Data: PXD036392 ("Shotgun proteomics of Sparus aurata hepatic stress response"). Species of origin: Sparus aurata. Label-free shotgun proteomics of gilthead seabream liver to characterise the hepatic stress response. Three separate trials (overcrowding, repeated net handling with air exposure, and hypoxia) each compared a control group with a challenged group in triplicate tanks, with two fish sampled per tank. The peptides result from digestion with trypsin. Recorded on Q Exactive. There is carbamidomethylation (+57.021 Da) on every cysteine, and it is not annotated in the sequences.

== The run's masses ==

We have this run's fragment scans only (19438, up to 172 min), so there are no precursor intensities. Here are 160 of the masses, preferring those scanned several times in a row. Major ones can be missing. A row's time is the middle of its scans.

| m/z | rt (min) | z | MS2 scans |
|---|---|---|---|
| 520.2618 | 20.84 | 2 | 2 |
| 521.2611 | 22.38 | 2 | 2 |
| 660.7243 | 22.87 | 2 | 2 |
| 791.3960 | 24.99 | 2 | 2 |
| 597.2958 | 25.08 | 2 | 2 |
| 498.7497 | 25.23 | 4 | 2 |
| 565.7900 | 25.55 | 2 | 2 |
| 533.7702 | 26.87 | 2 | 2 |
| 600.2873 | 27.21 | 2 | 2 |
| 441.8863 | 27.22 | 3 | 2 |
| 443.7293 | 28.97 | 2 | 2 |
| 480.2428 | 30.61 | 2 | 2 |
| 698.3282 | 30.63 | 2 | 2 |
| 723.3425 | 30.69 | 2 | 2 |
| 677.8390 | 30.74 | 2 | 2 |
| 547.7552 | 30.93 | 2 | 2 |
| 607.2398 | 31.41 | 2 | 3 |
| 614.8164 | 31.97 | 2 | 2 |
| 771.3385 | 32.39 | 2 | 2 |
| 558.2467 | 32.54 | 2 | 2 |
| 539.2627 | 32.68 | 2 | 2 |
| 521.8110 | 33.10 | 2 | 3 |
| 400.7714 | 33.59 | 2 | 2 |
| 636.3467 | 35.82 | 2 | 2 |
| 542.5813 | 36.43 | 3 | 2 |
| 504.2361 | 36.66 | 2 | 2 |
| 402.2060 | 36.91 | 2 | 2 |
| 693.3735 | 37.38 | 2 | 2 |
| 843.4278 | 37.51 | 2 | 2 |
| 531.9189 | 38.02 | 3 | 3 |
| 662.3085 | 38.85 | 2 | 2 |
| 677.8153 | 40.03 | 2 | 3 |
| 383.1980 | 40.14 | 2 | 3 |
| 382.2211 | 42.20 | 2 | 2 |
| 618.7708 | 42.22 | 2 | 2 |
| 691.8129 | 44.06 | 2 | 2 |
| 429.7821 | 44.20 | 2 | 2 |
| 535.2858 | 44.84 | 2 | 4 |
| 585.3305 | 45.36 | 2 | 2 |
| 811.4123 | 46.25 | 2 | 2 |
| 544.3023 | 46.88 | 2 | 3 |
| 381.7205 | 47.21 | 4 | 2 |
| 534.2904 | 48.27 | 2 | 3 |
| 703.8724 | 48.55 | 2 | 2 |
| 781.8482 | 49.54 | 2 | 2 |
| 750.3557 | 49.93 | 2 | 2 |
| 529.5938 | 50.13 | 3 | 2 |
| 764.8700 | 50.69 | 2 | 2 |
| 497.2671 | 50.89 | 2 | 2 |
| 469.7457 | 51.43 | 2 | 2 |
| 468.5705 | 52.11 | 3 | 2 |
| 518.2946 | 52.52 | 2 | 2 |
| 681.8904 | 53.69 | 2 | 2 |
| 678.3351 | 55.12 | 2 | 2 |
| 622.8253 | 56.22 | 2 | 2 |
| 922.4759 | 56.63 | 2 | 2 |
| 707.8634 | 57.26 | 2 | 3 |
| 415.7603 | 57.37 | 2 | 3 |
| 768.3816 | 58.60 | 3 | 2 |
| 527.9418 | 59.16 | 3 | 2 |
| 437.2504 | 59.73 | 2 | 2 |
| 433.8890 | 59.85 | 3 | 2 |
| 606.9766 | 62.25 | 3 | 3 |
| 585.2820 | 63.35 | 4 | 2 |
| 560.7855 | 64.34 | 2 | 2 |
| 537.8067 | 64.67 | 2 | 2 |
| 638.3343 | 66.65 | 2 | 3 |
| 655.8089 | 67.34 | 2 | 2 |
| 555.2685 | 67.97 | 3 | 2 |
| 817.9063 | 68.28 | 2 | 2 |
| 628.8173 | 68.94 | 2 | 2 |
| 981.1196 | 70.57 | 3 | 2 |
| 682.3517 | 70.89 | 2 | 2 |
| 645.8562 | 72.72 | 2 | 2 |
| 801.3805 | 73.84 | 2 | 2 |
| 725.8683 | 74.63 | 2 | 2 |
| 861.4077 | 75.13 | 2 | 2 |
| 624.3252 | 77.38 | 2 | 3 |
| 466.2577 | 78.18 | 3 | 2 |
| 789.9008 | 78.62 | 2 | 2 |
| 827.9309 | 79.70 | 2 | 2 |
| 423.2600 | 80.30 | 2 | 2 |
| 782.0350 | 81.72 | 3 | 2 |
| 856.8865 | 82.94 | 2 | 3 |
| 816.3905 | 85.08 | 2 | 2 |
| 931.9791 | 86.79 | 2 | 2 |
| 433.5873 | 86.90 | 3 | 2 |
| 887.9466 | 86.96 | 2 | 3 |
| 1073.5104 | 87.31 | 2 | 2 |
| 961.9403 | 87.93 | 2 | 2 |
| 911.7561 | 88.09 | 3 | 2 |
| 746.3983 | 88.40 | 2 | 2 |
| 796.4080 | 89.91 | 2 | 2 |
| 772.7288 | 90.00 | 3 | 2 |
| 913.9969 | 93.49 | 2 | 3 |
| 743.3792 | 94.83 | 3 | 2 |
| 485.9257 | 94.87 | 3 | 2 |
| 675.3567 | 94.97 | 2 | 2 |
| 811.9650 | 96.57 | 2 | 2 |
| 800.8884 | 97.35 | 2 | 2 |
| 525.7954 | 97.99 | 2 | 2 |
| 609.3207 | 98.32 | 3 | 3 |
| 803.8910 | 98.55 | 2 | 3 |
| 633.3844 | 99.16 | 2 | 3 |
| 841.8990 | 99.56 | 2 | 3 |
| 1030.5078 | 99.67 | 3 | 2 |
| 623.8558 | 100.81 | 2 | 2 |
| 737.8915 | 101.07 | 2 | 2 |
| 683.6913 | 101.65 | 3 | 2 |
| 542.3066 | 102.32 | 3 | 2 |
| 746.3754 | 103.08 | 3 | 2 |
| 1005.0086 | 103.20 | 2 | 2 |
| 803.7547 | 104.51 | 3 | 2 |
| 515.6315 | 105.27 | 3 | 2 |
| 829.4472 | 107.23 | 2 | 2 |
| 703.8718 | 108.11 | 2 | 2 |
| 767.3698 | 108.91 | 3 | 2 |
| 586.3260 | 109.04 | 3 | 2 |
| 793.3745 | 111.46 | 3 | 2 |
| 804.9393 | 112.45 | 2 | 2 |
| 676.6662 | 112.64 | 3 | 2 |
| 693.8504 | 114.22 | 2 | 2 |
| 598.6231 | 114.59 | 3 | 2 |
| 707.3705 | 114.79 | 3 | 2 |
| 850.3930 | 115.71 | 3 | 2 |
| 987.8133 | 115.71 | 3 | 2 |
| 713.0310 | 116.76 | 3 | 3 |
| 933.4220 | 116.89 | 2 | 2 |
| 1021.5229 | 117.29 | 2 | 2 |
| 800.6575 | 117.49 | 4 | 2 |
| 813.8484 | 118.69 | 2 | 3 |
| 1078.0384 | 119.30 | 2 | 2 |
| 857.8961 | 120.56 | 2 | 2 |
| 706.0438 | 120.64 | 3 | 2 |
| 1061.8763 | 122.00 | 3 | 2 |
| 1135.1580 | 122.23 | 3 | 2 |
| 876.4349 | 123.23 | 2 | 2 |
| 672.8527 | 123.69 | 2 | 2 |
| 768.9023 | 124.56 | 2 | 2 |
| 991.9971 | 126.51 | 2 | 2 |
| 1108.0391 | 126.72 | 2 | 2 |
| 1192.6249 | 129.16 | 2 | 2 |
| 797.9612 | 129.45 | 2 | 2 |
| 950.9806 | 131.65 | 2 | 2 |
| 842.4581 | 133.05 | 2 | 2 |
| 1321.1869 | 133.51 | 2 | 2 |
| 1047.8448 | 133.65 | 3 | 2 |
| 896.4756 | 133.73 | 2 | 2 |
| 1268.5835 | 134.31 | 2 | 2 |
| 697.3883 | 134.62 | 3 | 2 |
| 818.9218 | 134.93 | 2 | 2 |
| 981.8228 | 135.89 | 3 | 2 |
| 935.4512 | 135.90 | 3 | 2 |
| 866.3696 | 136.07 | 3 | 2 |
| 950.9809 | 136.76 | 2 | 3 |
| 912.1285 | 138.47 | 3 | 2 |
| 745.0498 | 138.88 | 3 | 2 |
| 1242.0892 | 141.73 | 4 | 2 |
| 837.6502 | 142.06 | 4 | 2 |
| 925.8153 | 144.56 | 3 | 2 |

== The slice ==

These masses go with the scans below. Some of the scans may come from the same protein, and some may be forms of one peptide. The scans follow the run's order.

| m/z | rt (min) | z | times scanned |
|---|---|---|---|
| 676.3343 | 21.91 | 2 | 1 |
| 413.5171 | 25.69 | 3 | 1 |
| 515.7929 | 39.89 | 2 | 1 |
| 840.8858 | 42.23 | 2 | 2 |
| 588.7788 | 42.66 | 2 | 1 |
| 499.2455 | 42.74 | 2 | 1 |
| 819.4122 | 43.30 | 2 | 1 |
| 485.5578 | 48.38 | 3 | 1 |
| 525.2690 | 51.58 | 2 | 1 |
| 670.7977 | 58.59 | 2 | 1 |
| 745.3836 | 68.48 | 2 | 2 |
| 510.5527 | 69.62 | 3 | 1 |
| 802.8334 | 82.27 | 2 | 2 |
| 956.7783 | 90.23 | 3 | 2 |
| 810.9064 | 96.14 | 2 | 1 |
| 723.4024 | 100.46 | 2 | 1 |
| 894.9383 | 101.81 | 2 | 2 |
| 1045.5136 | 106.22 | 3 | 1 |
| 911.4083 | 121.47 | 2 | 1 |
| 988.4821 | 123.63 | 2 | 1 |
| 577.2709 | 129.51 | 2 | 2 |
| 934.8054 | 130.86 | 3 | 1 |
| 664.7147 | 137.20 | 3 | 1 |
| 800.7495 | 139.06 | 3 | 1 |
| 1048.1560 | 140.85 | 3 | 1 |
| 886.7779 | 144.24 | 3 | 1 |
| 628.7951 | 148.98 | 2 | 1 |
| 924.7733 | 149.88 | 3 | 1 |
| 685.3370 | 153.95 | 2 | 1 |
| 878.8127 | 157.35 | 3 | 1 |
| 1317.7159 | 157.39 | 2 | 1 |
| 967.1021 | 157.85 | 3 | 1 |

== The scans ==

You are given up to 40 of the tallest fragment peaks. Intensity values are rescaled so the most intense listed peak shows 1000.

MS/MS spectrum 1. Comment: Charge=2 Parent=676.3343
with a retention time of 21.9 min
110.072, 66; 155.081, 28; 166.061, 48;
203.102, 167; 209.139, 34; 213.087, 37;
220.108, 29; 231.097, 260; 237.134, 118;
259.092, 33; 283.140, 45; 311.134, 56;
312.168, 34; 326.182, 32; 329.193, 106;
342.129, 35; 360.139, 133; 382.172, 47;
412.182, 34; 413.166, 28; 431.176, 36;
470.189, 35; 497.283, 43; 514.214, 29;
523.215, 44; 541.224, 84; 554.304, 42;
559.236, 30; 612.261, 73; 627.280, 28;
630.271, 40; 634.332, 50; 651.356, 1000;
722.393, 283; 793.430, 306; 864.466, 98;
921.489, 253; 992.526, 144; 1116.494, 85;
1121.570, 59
Peak assignments: 651.356 [y7], 793.430 [y9], 722.393 [y8], 231.097 [b2], 921.489 [y11], 203.102 [a2], 992.526 [y12], 360.139 [b3], 329.193 [y3], 864.466 [y10], 541.224 [b6-H2O], 612.261 [b7-H2O], 1121.570 [y13], 634.332 [y7-NH3], 497.283 [y5], 554.304 [y6], 630.271 [b7], 213.087 [b2-H2O], 431.176 [b4], 342.129 [b3-H2O], 470.189 [b5-H2O], 312.168 [y3-NH3], 259.092 [int(EE)], 326.182 [y7++], 559.236 [b6], 155.081 [int(PG)], 413.166 [b4-H2O]
Leading candidate: TEEAGAAAPGPAPGR
Reliability: near certain, 99%
Source protein: OCIA domain containing 2 (OCIAD2, A0A671YB54)

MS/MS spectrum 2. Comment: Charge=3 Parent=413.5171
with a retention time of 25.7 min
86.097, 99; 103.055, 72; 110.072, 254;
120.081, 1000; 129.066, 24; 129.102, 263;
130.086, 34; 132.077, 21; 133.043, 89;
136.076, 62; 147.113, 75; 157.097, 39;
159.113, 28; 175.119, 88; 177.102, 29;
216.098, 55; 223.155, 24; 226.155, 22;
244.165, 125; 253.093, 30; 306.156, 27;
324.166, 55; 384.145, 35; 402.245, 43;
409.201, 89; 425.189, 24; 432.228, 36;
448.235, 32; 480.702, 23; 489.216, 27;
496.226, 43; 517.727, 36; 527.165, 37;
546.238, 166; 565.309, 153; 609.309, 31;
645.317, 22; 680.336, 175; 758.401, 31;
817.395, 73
Peak assignments: 120.081 [imm. F], 110.072 [imm. H], 680.336 [y5], 546.238 [y9++], 565.309 [y4], 133.043 [imm. C(cam)], 409.201 [y6++], 175.119 [y1], 817.395 [y6], 136.076 [imm. Y], 402.245 [y3], 517.727 [y8++], 253.093 [int(HD)], 177.102 [a2], 489.216 [y7++], 480.702 [y7-NH3++]
Leading candidate: FGGCHDYQVR
Reliability: near certain, 99%
Source protein: WxxW domain-containing protein (LOC115573656, A0A671WFM9)

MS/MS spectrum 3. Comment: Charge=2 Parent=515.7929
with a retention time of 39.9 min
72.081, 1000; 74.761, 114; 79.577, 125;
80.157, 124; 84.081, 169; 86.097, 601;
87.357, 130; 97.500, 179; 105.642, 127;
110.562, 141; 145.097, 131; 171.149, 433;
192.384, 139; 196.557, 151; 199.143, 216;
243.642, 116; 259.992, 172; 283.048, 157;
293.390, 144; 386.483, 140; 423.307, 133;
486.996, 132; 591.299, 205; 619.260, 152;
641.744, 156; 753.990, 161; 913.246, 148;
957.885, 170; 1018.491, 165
Peak assignments: 72.081 [imm. V], 86.097 [imm. L/I], 171.149 [a2], 199.143 [b2], 591.299 [y5], 84.081 [imm. K-NH3]
Leading candidate: VVLQSDLEK
Reliability: very likely, 90%
Source protein: Triokinase/FMN cyclase (TKFC, A0A671VJH6)

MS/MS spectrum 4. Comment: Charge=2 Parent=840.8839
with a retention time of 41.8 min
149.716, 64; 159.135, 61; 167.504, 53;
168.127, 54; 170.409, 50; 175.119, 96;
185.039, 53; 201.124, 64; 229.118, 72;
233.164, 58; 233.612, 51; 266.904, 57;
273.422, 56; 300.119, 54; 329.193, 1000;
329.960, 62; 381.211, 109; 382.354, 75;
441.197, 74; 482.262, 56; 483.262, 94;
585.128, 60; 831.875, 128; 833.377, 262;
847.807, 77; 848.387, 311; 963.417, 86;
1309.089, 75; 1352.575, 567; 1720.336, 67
Peak assignments: 329.193 [y3], 1352.575 [b12], 848.387 [y8], 833.377 [b7], 831.875 [precursor-H2O++], 175.119 [y1], 963.417 [y9], 233.164 [a2]
Leading candidate: IFRDGEDSGPYDGPR
Reliability: very likely, 90%
Source protein: Protein disulfide-isomerase (PDIA3, A0A671XUZ4)

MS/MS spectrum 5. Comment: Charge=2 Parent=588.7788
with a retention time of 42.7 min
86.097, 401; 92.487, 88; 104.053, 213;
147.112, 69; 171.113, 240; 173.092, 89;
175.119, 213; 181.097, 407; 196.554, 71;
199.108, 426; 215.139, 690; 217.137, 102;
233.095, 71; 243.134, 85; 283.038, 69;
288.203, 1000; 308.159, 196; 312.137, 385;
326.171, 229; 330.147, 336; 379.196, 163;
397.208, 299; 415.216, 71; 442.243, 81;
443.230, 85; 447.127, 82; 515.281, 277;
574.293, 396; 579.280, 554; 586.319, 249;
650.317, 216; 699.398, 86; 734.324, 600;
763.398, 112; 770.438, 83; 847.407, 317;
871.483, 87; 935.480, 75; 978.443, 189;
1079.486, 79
Peak assignments: 288.203 [y2], 734.324 [y7], 199.108 [b2], 181.097 [b2-H2O], 86.097 [imm. L/I], 574.293 [y6], 312.137 [b3-H2O], 330.147 [b3], 847.407 [y8], 171.113 [a2], 104.053 [imm. M], 175.119 [y1], 978.443 [y9], 443.230 [b4], 442.243 [y4-H2O], 1079.486 [y10], 233.095 [int(TM)]
Leading candidate: PTMICGGGDIR
Reliability: near certain, 99%
Source protein: Proproteinase E-like (LOC115591486, A0A671WL09)

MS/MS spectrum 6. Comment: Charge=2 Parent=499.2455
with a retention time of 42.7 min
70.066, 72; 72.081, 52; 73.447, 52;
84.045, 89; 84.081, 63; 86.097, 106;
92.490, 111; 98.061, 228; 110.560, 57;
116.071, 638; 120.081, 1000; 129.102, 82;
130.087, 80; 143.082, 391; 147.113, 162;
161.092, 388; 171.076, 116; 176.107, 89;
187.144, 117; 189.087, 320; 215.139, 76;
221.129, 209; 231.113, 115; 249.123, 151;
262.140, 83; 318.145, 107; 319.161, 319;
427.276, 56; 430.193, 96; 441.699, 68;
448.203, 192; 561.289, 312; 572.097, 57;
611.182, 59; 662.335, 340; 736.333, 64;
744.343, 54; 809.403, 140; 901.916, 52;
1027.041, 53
Peak assignments: 120.081 [imm. F], 161.092 [a2], 662.335 [y6], 189.087 [b2], 319.161 [y3], 561.289 [y5], 221.129 [int(TF-CO)], 448.203 [y4], 147.113 [y1], 249.123 [int(TF)], 809.403 [y7], 187.144 [int(TL-CO)], 171.076 [b2-H2O], 231.113 [int(TF-H2O)], 318.145 [b3-H2O], 86.097 [imm. L/I], 430.193 [y4-H2O], 84.045 [imm. E-H2O], 262.140 [y2], 129.102 [y1-H2O], 130.087 [y1-NH3], 215.139 [int(TL)], 84.081 [imm. K-NH3]
Leading candidate: STFTLEGDK
Reliability: near certain, 99%
Source protein: Cellular retinoic acid-binding protein 1 (FABP7, A0A671TSV1)

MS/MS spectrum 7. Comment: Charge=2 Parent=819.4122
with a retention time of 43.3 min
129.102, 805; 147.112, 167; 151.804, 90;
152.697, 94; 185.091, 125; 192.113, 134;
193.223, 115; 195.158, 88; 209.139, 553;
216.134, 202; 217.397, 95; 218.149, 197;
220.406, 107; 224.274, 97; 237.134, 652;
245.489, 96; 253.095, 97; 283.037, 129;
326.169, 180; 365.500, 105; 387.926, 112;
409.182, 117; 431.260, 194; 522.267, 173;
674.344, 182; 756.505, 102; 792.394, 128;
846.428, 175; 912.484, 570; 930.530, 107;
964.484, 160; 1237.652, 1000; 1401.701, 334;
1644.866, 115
Peak assignments: 129.102 [y1-H2O], 237.134 [b2], 209.139 [a2], 1401.701 [y15], 218.149 [y2], 431.260 [y4], 674.344 [y7], 846.428 [y9], 522.267 [b5], 147.112 [y1], 964.484 [b10], 792.394 [b8], 409.182 [b4]
Leading candidate: HVGDLGNVTAGADNVAK
Reliability: near certain, 99%
Source protein: Superoxide dismutase [Cu-Zn] (Cu-Zn-SOD, M9NZV8)

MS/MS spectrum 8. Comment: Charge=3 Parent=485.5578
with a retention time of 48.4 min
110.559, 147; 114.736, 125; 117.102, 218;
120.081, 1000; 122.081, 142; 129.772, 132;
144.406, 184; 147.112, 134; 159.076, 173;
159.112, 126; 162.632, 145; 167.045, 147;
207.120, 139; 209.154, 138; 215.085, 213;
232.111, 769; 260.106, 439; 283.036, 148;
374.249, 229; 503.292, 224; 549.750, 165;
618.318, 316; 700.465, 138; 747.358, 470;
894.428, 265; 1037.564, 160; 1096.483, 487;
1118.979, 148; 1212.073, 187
Peak assignments: 120.081 [imm. F], 232.111 [a2], 1096.483 [y9], 747.358 [y6], 260.106 [b2], 618.318 [y5], 894.428 [y7], 374.249 [y3], 503.292 [y4], 147.112 [y1]
Leading candidate: VCVSDFEDEARK
Reliability: near certain, 99%
Source protein: (S)-2-hydroxy-acid oxidase (hao1, A0A671VAE1)

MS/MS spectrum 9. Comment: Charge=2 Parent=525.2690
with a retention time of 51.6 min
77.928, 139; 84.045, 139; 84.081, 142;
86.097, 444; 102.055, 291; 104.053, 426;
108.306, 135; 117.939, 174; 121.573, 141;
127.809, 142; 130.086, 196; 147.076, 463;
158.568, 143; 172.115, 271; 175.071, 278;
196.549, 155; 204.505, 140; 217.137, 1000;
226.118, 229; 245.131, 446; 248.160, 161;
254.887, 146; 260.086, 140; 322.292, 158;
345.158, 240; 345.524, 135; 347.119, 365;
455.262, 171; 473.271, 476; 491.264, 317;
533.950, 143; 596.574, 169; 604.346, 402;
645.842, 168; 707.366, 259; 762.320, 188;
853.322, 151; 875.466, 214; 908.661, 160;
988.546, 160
Peak assignments: 147.076 [a2], 86.097 [imm. L/I], 604.346 [y5], 347.119 [b4], 491.264 [y4], 175.071 [b2], 345.158 [int(IAC)], 875.466 [y8], 130.086 [y1-NH3], 84.081 [imm. K-NH3], 260.086 [int(SGD)]
Leading candidate: SSGDVIACLK
Reliability: very likely, 90%
Source protein: Histamine N-methyltransferase (hnmt, A0A671XNE4)

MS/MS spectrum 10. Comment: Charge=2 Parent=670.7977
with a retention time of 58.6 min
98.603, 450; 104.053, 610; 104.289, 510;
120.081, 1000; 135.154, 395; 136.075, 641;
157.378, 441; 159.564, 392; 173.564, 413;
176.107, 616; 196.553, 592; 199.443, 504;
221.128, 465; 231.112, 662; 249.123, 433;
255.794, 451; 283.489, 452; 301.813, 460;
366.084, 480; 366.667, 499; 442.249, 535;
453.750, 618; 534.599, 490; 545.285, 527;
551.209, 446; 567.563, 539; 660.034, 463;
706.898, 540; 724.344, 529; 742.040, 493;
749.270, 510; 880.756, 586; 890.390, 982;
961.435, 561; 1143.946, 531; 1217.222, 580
Peak assignments: 120.081 [imm. F], 890.390 [y7], 231.112 [b2-H2O], 104.053 [imm. M], 961.435 [y8], 545.285 [y4], 221.128 [a2], 249.123 [b2]
Leading candidate: FTMAGCQPCIR
Reliability: very likely, 90%
Source protein: Thioredoxin-like 1 (TXNL1, A0A671V7N9)

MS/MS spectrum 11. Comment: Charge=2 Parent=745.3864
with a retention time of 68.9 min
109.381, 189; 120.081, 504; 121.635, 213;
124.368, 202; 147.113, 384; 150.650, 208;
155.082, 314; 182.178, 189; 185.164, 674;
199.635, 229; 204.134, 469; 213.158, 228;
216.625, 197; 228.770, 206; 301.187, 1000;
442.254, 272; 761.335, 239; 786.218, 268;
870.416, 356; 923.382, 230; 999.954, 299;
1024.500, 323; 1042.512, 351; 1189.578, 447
Peak assignments: 301.187 [y3], 120.081 [imm. F], 204.134 [y2], 1189.578 [b10], 147.113 [y1], 870.416 [b7], 1042.512 [b9], 1024.500 [b9-H2O], 155.082 [int(PG)]
Leading candidate: RLQDEIDATFPGK
Reliability: very likely, 90%
Source protein: Cytochrome P450 3A (LOC115579252, A0A671TVE8)

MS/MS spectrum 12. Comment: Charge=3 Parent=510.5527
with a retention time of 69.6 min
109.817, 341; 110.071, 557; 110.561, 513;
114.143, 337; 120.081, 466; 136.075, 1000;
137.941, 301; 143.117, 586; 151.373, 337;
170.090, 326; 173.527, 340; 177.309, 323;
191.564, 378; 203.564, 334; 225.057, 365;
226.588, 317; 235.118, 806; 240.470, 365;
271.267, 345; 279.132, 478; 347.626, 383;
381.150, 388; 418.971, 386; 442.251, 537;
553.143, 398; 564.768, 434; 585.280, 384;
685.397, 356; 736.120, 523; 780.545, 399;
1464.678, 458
Peak assignments: 136.075 [imm. Y], 110.071 [imm. H], 279.132 [y2], 120.081 [imm. F], 381.150 [b4]
Leading candidate: DAGHPHYPFNDPY
Reliability: toss-up, 60%
Source protein: alcohol dehydrogenase (NADP(+)) (AKR1A1, A0A671UXD9), if the peptide is right

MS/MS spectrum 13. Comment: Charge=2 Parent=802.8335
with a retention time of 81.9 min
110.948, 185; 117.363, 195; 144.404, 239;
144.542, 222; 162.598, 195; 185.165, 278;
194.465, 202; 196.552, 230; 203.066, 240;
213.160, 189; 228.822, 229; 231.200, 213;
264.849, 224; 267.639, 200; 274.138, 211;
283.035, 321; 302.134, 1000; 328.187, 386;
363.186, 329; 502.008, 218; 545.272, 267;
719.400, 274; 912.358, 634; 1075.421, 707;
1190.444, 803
Peak assignments: 302.134 [b3], 1190.444 [y10], 1075.421 [y9], 912.358 [y8], 328.187 [int(DVL)], 363.186 [y3], 185.165 [int(VL-CO)], 203.066 [b2], 274.138 [a3], 213.160 [int(VL)]
Leading candidate: SDVLDYGDDDFESK
Reliability: very likely, 90%
Source protein: Protein disulfide-isomerase (PDIA3, A0A671XUZ4)

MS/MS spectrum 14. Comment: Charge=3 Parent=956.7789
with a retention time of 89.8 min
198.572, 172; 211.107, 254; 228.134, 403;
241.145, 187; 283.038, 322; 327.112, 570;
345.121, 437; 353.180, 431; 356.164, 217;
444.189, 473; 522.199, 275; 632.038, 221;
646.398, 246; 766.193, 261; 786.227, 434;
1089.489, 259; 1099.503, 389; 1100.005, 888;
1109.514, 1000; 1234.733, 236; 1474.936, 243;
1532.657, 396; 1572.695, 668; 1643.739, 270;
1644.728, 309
Peak assignments: 1109.514 [y9], 1100.005 [y20++ iso1], 1572.695 [y13], 327.112 [int(PSC-H2O)], 444.189 [int(PSCV)], 345.121 [int(PSC)], 228.134 [b2], 1099.503 [y20++], 1644.728 [y14 iso1], 1643.739 [y14], 211.107 [b2-NH3]
Leading candidate: VQPSCVPASGEIAPHNDPCYITGWGR
Reliability: toss-up, 60%
Source protein: Proproteinase E-like (LOC115591486, A0A671WL09), if the peptide is right

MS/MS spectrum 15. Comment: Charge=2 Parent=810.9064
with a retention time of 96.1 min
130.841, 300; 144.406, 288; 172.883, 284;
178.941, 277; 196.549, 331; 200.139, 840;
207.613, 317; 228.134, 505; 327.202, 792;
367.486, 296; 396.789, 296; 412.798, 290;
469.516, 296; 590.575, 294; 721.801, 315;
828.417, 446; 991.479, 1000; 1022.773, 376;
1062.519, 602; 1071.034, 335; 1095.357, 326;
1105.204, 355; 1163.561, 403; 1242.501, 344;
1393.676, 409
Peak assignments: 991.479 [y9], 200.139 [a2], 327.202 [b3], 1062.519 [y10], 228.134 [b2], 828.417 [y8], 1393.676 [y13], 1163.561 [y11]
Leading candidate: NLVMTAYSPLGSPDR
Reliability: very likely, 90%
Source protein: alcohol dehydrogenase (NADP(+)) (AKR1A1, A0A671UXD9)

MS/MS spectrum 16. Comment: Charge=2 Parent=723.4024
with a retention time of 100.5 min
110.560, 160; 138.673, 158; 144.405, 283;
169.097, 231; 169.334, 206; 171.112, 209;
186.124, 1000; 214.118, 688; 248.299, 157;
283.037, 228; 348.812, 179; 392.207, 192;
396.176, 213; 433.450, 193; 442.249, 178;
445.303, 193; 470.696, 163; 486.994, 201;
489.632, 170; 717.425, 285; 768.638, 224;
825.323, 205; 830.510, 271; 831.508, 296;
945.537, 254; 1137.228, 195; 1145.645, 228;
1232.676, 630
Peak assignments: 186.124 [a2], 214.118 [b2], 1232.676 [y12], 717.425 [y7], 830.510 [y8], 945.537 [y9], 1145.645 [y11], 171.112 [int(LG)]
Leading candidate: NVSTVDLSVSVLGR
Reliability: very likely, 90%
Source protein: (S)-2-hydroxy-acid oxidase (hao1, A0A671VAE1)

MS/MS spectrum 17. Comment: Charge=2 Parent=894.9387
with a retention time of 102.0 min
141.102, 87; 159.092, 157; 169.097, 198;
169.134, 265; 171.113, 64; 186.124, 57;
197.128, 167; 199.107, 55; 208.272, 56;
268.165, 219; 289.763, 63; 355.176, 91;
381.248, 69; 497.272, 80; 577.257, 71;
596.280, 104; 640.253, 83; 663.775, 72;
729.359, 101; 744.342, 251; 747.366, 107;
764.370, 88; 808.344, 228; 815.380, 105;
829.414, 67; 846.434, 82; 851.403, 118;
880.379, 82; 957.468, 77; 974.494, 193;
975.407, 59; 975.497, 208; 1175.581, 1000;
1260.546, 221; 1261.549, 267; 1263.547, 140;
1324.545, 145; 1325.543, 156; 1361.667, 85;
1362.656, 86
Peak assignments: 1175.581 [y11], 159.092 [imm. W], 851.403 [y8], 596.280 [b6-H2O], 355.176 [int(PAW)], 764.370 [y7], 1361.667 [y12]
Leading candidate: TSAPAWPNLSSVCVSGR
Reliability: very likely, 90%
Source protein: Triokinase/FMN cyclase (TKFC, A0A671VJH6)

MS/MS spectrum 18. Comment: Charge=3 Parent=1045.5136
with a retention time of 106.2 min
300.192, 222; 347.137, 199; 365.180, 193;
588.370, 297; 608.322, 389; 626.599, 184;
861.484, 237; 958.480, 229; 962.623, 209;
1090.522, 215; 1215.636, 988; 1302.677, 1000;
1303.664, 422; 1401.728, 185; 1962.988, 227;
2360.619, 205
Peak assignments: 1302.677 [y12], 1215.636 [y11], 608.322 [y11++], 588.370 [y6], 861.484 [y8], 958.480 [b9], 300.192 [b3], 347.137 [int(CVS)], 1401.728 [y13]
Leading candidate: SVLASKEENPANEGFCVSPQECLGTGLLK
Reliability: very likely, 90%
Source protein: Lysosome membrane protein 2-like (LOC115592573, A0A671V3F1)

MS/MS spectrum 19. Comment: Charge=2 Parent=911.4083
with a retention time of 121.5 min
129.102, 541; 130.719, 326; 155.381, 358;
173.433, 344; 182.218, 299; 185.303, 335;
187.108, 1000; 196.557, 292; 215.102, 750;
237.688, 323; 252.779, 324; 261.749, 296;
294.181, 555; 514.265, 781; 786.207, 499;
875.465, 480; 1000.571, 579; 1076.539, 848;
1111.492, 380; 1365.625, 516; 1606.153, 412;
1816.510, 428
Peak assignments: 187.108 [a2], 1076.539 [y9], 514.265 [y4], 215.102 [b2], 294.181 [y2], 129.102 [y1-H2O], 875.465 [y7]
Leading candidate: DVQNCESNTFLGYFK
Reliability: very likely, 90%
Source protein: Scinderin like b (scinlb, A0A671XSL8)

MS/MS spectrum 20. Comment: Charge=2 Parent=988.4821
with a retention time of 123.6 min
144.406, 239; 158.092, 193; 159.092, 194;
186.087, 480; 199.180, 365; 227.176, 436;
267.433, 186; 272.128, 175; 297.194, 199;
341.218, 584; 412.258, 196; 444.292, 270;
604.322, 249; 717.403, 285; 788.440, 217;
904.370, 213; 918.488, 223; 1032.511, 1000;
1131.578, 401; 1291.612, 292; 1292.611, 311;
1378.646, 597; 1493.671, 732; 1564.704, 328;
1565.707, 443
Peak assignments: 1032.511 [y9], 1493.671 [y13], 1378.646 [y12], 341.218 [b3], 186.087 [int(NA)], 1565.707 [y14 iso1], 227.176 [b2], 1131.578 [y10], 199.180 [a2], 1564.704 [y14], 1292.611 [y11 iso1], 1291.612 [y11], 717.403 [y6], 444.292 [y4], 604.322 [y5], 788.440 [y7], 412.258 [b4], 158.092 [y1-NH3]
Leading candidate: LINAADSCVDEALCGLVR
Reliability: near certain, 99%
Source protein: Triokinase/FMN cyclase (TKFC, A0A671VJH6)

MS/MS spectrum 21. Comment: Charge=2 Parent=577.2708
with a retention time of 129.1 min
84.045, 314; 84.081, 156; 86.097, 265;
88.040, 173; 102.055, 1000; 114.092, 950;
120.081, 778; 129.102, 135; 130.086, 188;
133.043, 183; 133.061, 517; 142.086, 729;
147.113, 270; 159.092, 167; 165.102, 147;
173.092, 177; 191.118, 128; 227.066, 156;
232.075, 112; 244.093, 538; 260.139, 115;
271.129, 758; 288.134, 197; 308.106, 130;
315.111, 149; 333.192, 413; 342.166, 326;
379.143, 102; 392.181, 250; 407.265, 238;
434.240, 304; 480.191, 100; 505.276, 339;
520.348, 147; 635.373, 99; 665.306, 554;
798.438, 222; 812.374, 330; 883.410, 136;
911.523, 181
Peak assignments: 102.055 [imm. E], 114.092 [a1], 120.081 [imm. F], 271.129 [b2], 142.086 [b1], 665.306 [y5], 333.192 [y2], 505.276 [y4], 812.374 [y6], 342.166 [b3], 84.045 [imm. E-H2O], 434.240 [y3], 147.113 [y1], 288.134 [int(TW)], 130.086 [y1-NH3], 133.043 [imm. C(cam)], 173.092 [int(AT)], 159.092 [imm. W], 84.081 [imm. K-NH3], 883.410 [y7], 129.102 [y1-H2O], 308.106 [int(FC)], 260.139 [int(TW-CO)], 232.075 [int(CA)], 379.143 [int(AFC)], 480.191 [int(FCAT)]
Leading candidate: [Acetyl]-VEAFCATWK
Reliability: near certain, 99%
Source protein: Cellular retinoic acid-binding protein 1 (FABP7, A0A671TSV1)

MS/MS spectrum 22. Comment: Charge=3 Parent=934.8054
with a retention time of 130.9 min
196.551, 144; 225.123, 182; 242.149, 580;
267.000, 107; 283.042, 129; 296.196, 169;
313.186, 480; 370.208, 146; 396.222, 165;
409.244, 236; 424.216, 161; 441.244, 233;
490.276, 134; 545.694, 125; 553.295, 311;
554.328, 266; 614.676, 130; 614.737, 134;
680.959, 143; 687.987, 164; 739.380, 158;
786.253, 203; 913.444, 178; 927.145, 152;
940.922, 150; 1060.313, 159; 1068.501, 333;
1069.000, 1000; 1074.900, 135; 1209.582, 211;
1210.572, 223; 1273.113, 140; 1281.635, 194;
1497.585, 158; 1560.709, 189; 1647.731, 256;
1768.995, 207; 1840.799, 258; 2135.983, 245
Peak assignments: 242.149 [b2], 313.186 [int(QAL)], 1068.501 [y19++], 553.295 [y5], 554.328 [b5], 1840.799 [y16], 2135.983 [y19], 409.244 [y3], 441.244 [b4], 225.123 [b2-NH3], 296.196 [int(PVV)], 424.216 [b4-NH3], 739.380 [y6], 370.208 [b3], 490.276 [int(PVVGH)]
Leading candidate: LQQALLPVVGHSVCSSSNWWGSYVK
Reliability: very likely, 90%
Source protein: Proproteinase E-like (LOC115591486, A0A671WL09)

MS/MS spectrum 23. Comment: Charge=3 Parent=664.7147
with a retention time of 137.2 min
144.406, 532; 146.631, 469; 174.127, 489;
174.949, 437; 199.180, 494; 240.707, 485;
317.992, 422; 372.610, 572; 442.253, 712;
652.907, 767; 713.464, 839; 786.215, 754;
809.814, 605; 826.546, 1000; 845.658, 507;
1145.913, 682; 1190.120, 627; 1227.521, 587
Peak assignments: 826.546 [y7], 713.464 [y6], 652.907 [y11++]
Leading candidate: DPNTFLIDHLLTLKPVR
Reliability: toss-up, 60%
Source protein: Eukaryotic translation initiation factor 3 subunit M (EIF3M, A0A671VKU3), if the peptide is right

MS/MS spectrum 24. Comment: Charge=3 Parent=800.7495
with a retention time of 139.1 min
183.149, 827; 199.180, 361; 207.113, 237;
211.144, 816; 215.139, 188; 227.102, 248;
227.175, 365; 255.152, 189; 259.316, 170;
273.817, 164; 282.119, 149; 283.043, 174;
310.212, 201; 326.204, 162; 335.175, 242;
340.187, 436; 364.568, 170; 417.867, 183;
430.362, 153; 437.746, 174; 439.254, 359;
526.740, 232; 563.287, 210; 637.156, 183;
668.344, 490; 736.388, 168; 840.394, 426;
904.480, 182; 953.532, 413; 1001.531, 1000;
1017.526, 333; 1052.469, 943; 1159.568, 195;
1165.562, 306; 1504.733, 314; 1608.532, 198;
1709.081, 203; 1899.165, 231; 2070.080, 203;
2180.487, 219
Peak assignments: 1001.531 [y9], 227.175 [b2], 199.180 [a2], 439.254 [int(PLVE)], 335.175 [y3], 563.287 [y5], 310.212 [int(PLV)], 904.480 [y8]
Leading candidate: LLSDGHLM[Oxidation]FQQIPLVEIDGMK
Reliability: very likely, 90%
Source protein: Glutathione S-transferase (LOC115596412, A0A671YM61)

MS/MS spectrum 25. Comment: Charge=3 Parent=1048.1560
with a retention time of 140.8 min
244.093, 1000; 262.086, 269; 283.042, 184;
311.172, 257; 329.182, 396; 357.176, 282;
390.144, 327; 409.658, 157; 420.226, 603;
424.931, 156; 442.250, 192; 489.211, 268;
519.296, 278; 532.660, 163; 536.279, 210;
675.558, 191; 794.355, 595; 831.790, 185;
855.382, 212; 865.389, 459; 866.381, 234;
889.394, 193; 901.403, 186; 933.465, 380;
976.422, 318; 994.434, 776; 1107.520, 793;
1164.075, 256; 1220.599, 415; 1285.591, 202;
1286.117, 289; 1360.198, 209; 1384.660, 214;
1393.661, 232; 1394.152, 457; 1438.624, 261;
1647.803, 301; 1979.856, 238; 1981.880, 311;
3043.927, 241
Peak assignments: 244.093 [b3], 1107.520 [y9], 994.434 [y8], 420.226 [y3], 794.355 [y6], 865.389 [y7], 1394.152 [y25++ iso1], 1220.599 [y10], 329.182 [a4], 933.465 [y16-H2O++], 976.422 [y8-H2O], 1647.803 [y14], 357.176 [b4], 519.296 [y4], 489.211 [y8-NH3++], 1164.075 [y21++], 1393.661 [y25++], 1384.660 [y25-H2O++], 889.394 [b18-NH3++]
Leading candidate: GADISEENSEGGLHVDLAQIIEACDVCLK
Reliability: very likely, 90%
Source protein: Eukaryotic translation initiation factor 3 subunit M (EIF3M, A0A671VKU3)

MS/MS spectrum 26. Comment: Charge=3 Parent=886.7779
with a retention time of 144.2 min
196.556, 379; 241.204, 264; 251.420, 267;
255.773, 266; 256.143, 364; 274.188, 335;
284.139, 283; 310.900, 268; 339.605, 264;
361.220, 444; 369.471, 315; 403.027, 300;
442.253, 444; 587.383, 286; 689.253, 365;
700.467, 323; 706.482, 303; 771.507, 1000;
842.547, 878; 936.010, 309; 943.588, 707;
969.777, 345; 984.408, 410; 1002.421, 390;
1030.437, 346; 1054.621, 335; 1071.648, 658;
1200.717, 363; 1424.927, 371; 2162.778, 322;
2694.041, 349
Peak assignments: 771.507 [y7], 842.547 [y8], 943.588 [y9], 1071.648 [y10], 361.220 [y3], 984.408 [b9-H2O], 1002.421 [b9], 256.143 [int(PW-CO)], 1054.621 [y10-NH3], 274.188 [y2], 700.467 [y6], 587.383 [y5], 284.139 [int(PW)]
Leading candidate: EAIDCGENLPWSSQQTAALLLSVR
Reliability: very likely, 90%
Source protein: Si:ch1073-126c3.2 (si:ch1073-126c3.2, A0A671X3Y0)

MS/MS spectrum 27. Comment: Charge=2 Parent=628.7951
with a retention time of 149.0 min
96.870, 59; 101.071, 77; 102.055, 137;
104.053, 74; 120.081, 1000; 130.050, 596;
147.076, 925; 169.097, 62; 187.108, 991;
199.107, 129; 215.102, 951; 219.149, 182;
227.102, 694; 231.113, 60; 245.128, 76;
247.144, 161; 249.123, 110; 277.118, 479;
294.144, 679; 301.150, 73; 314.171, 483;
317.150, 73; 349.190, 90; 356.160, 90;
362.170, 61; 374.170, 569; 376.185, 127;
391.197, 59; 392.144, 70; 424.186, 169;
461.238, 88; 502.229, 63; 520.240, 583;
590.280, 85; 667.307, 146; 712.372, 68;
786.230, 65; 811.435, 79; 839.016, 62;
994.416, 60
Peak assignments: 120.081 [imm. F], 187.108 [a2], 215.102 [b2], 147.076 [y1], 227.102 [int(PE)], 294.144 [y2], 130.050 [y1-NH3], 520.240 [y4], 374.170 [int(EFP)], 314.171 [b3], 277.118 [y2-NH3], 219.149 [int(VF-CO)], 424.186 [int(FEF)], 247.144 [int(VF)], 667.307 [y5], 102.055 [imm. E], 199.107 [int(PE-CO)], 376.185 [int(VFE)], 356.160 [int(EFP-H2O)], 461.238 [b4], 590.280 [b5], 101.071 [imm. Q], 245.128 [int(FP)], 502.229 [y4-H2O]
Leading candidate: DVVFEFPEFQ
Reliability: near certain, 99%
Source protein: 40S ribosomal protein S7 (RPS7, A0A671X346)

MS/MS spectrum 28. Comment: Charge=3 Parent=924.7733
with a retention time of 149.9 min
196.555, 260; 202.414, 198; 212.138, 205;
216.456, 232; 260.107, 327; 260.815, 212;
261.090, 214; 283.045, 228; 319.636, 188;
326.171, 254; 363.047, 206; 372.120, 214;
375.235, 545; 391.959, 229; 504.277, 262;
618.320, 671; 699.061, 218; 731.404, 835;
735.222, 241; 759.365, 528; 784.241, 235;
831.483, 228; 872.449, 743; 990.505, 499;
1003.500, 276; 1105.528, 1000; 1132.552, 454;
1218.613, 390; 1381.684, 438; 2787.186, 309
Peak assignments: 1105.528 [y9], 731.404 [y6], 872.449 [b8], 618.320 [y5], 375.235 [y3], 759.365 [b7], 990.505 [y8], 1381.684 [y11], 1218.613 [y10], 260.107 [int(MQ)], 1003.500 [b9], 504.277 [y4], 326.171 [int(PVE)], 261.090 [int(ME)]
Leading candidate: APVEYQALMQMEYLDCVINESLR
Reliability: near certain, 99%
Source protein: Cytochrome P450 3A (LOC115579252, A0A671TVE8)

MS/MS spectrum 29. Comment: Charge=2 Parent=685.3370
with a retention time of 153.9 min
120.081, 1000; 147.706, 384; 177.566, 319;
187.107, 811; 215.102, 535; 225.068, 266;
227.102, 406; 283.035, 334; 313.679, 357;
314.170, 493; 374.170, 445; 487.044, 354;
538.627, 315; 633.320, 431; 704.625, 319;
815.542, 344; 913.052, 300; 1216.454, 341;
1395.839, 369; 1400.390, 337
Against scan 27, this peptide measures about 113.08 Da heavier. Recurring here: that scan's b2 and b3. Moved by the same mass: scan 27's y4 to 633.320 (y5 here).
Peak assignments: 120.081 [imm. F], 187.107 [a2], 215.102 [b2], 314.170 [b3], 374.170 [int(EFP)], 633.320 [y5]
Leading candidate: DVVFEFPEFQL
Reliability: very likely, 90%
Source protein: 40S ribosomal protein S7 (RPS7, A0A671X346)

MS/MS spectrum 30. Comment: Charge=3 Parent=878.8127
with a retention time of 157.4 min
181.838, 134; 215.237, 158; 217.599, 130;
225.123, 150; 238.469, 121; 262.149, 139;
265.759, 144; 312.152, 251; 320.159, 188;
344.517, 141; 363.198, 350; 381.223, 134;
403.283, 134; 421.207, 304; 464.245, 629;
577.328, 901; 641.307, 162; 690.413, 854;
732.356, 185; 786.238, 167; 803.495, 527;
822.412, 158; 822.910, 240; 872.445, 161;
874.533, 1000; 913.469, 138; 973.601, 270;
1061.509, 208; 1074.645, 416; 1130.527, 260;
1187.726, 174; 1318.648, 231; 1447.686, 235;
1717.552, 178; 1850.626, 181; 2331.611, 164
Peak assignments: 874.533 [y8], 577.328 [y5], 690.413 [y6], 464.245 [y4], 803.495 [y7], 1074.645 [y10], 363.198 [y3], 421.207 [b4], 973.601 [y9], 1130.527 [b11-H2O], 312.152 [int(PDV)], 1447.686 [b14], 1318.648 [b13], 1061.509 [b10], 320.159 [b3], 732.356 [b7], 1187.726 [y11], 262.149 [y2]
Leading candidate: VGYTPDVLTDSVAELTVALLLTTSR
Reliability: near certain, 99%
Source protein: Glyoxylate reductase/hydroxypyruvate reductase (grhprb, A0A671UIE2)

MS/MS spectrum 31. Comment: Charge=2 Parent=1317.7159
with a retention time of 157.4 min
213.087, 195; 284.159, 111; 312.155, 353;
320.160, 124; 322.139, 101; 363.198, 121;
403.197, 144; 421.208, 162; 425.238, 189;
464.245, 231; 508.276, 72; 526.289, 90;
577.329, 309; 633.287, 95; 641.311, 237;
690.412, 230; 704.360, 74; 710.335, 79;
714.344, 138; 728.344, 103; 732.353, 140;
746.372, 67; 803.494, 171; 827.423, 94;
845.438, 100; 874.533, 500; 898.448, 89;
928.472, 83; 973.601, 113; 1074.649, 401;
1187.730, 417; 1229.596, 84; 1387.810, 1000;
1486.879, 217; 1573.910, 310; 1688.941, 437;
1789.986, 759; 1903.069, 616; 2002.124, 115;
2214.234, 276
The same neutral mass as scan 30, at another charge and at about the same time. Recurring here: that scan's y4, y5, y6, y7, y8, y9, y10 and y11.
Peak assignments: 1387.810 [y13], 1789.986 [y17], 1903.069 [y18], 874.533 [y8], 1688.941 [y16], 1187.730 [y11], 1074.649 [y10], 312.155 [int(PDV)], 1573.910 [y15], 577.329 [y5], 2214.234 [y21], 641.311 [int(PDVLTD)], 464.245 [y4], 690.412 [y6], 1486.879 [y14], 213.087 [int(PD)], 425.238 [int(PDVL)], 803.494 [y7], 421.208 [b4], 403.197 [b4-H2O], 732.353 [b7], 714.344 [b7-H2O], 320.160 [b3], 363.198 [y3], 2002.124 [y19], 973.601 [y9], 322.139 [int(GYT)], 845.438 [b8], 633.287 [b6], 827.423 [b8-H2O], 526.289 [int(PDVLT)], 1229.596 [b12-H2O], 928.472 [b9-H2O], 704.360 [a7]
Leading candidate: VGYTPDVLTDSVAELTVALLLTTSR
Reliability: near certain, 99%
Source protein: Glyoxylate reductase/hydroxypyruvate reductase (grhprb, A0A671UIE2)

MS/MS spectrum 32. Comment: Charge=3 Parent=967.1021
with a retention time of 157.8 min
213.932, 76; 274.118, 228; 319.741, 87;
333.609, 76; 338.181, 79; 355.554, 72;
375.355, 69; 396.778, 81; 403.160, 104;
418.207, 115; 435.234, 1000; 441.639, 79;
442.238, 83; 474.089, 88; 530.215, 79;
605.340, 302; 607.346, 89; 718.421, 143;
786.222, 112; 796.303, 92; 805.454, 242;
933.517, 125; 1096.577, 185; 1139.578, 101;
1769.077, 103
Peak assignments: 435.234 [y3], 605.340 [y5], 805.454 [y7], 274.118 [b2], 1096.577 [y9], 718.421 [y6], 933.517 [y8], 418.207 [y3-NH3], 403.160 [b3], 796.303 [b6], 338.181 [y2]
Leading candidate: SWEMFDEMIGTAEEFYQSLGIPYR
Reliability: very likely, 90%
Source protein: Serine--tRNA ligase, cytoplasmic (SARS1, A0A671UBC4)

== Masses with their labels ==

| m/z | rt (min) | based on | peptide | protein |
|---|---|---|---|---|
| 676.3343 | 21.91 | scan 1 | TEEAGAAAPGPAPGR | OCIAD2 |
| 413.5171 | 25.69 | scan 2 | FGGCHDYQVR | WxxW domain-containing protein (A0A671WFM9) |
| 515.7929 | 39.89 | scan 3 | VVLQSDLEK | TKFC |
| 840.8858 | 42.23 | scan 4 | IFRDGEDSGPYDGPR | PDIA3 |
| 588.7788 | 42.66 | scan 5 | PTMICGGGDIR | Proproteinase E-like (A0A671WL09) |
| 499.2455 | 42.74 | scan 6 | STFTLEGDK | FABP7 |
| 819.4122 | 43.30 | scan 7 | HVGDLGNVTAGADNVAK | Cu-Zn-SOD |
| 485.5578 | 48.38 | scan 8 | VCVSDFEDEARK | hao1 |
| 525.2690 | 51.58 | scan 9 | SSGDVIACLK | hnmt |
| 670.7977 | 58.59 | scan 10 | FTMAGCQPCIR | TXNL1 |
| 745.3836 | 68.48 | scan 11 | RLQDEIDATFPGK | Cytochrome P450 3A (A0A671TVE8) |
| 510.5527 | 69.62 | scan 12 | DAGHPHYPFNDPY (uncertain) | AKR1A1, if the peptide is right |
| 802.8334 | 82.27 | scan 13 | SDVLDYGDDDFESK | PDIA3 |
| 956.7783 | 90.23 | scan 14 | VQPSCVPASGEIAPHNDPCYITGWGR (uncertain) | Proproteinase E-like (A0A671WL09), if the peptide is right |
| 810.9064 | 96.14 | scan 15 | NLVMTAYSPLGSPDR | AKR1A1 |
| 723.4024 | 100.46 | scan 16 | NVSTVDLSVSVLGR | hao1 |
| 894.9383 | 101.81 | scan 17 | TSAPAWPNLSSVCVSGR | TKFC |
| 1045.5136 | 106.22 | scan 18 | SVLASKEENPANEGFCVSPQECLGTGLLK | Lysosome membrane protein 2-like (A0A671V3F1) |
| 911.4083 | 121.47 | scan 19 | DVQNCESNTFLGYFK | scinlb |
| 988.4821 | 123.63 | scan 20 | LINAADSCVDEALCGLVR | TKFC |
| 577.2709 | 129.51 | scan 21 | [Acetyl]-VEAFCATWK | FABP7 |
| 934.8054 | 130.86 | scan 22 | LQQALLPVVGHSVCSSSNWWGSYVK | Proproteinase E-like (A0A671WL09) |
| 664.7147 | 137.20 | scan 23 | DPNTFLIDHLLTLKPVR (uncertain) | EIF3M, if the peptide is right |
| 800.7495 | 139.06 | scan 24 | LLSDGHLM[Oxidation]FQQIPLVEIDGMK | Glutathione S-transferase (A0A671YM61) |
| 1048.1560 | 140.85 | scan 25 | GADISEENSEGGLHVDLAQIIEACDVCLK | EIF3M |
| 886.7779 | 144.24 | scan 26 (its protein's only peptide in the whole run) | EAIDCGENLPWSSQQTAALLLSVR | Si:ch1073-126c3.2 (A0A671X3Y0) (rests on one peptide) |
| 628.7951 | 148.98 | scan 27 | DVVFEFPEFQ | RPS7 |
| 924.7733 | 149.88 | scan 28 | APVEYQALMQMEYLDCVINESLR | Cytochrome P450 3A (A0A671TVE8) |
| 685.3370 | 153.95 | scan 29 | DVVFEFPEFQL | RPS7 |
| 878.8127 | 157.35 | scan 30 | VGYTPDVLTDSVAELTVALLLTTSR | grhprb |
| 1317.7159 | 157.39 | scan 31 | VGYTPDVLTDSVAELTVALLLTTSR | grhprb |
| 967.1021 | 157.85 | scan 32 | SWEMFDEMIGTAEEFYQSLGIPYR | SARS1 |

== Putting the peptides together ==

- Scans 3, 17 and 20: 3 peptides of Triokinase/FMN cyclase (TKFC, A0A671VJH6). These scans cover residues 7-24, 37-45 and 332-348 of its 583 residues.
- Scans 4 and 13: 2 peptides of Protein disulfide-isomerase (PDIA3, A0A671XUZ4). These scans cover residues 21-34 and 98-112 of its 504 residues.
- Scans 5 and 22: 2 peptides of Proproteinase E-like (LOC115591486, A0A671WL09). These scans cover residues 172-207 of its 267 residues. Scan 14 may belong here too.
- Scans 6 and 21: 2 peptides of Cellular retinoic acid-binding protein 1 (FABP7, A0A671TSV1). These scans cover residues 2-10 and 83-91 of its 132 residues.
- Scans 8 and 16: 2 peptides of (S)-2-hydroxy-acid oxidase (hao1, A0A671VAE1). These scans cover residues 6-17 and 56-69 of its 373 residues.
- Scans 11 and 28: 2 peptides of Cytochrome P450 3A (LOC115579252, A0A671TVE8). These scans cover residues 333-368 of its 512 residues.
- Scans 27 and 29: 2 peptides of 40S ribosomal protein S7 (RPS7, A0A671X346). These scans cover residues 184-194 of its 194 residues.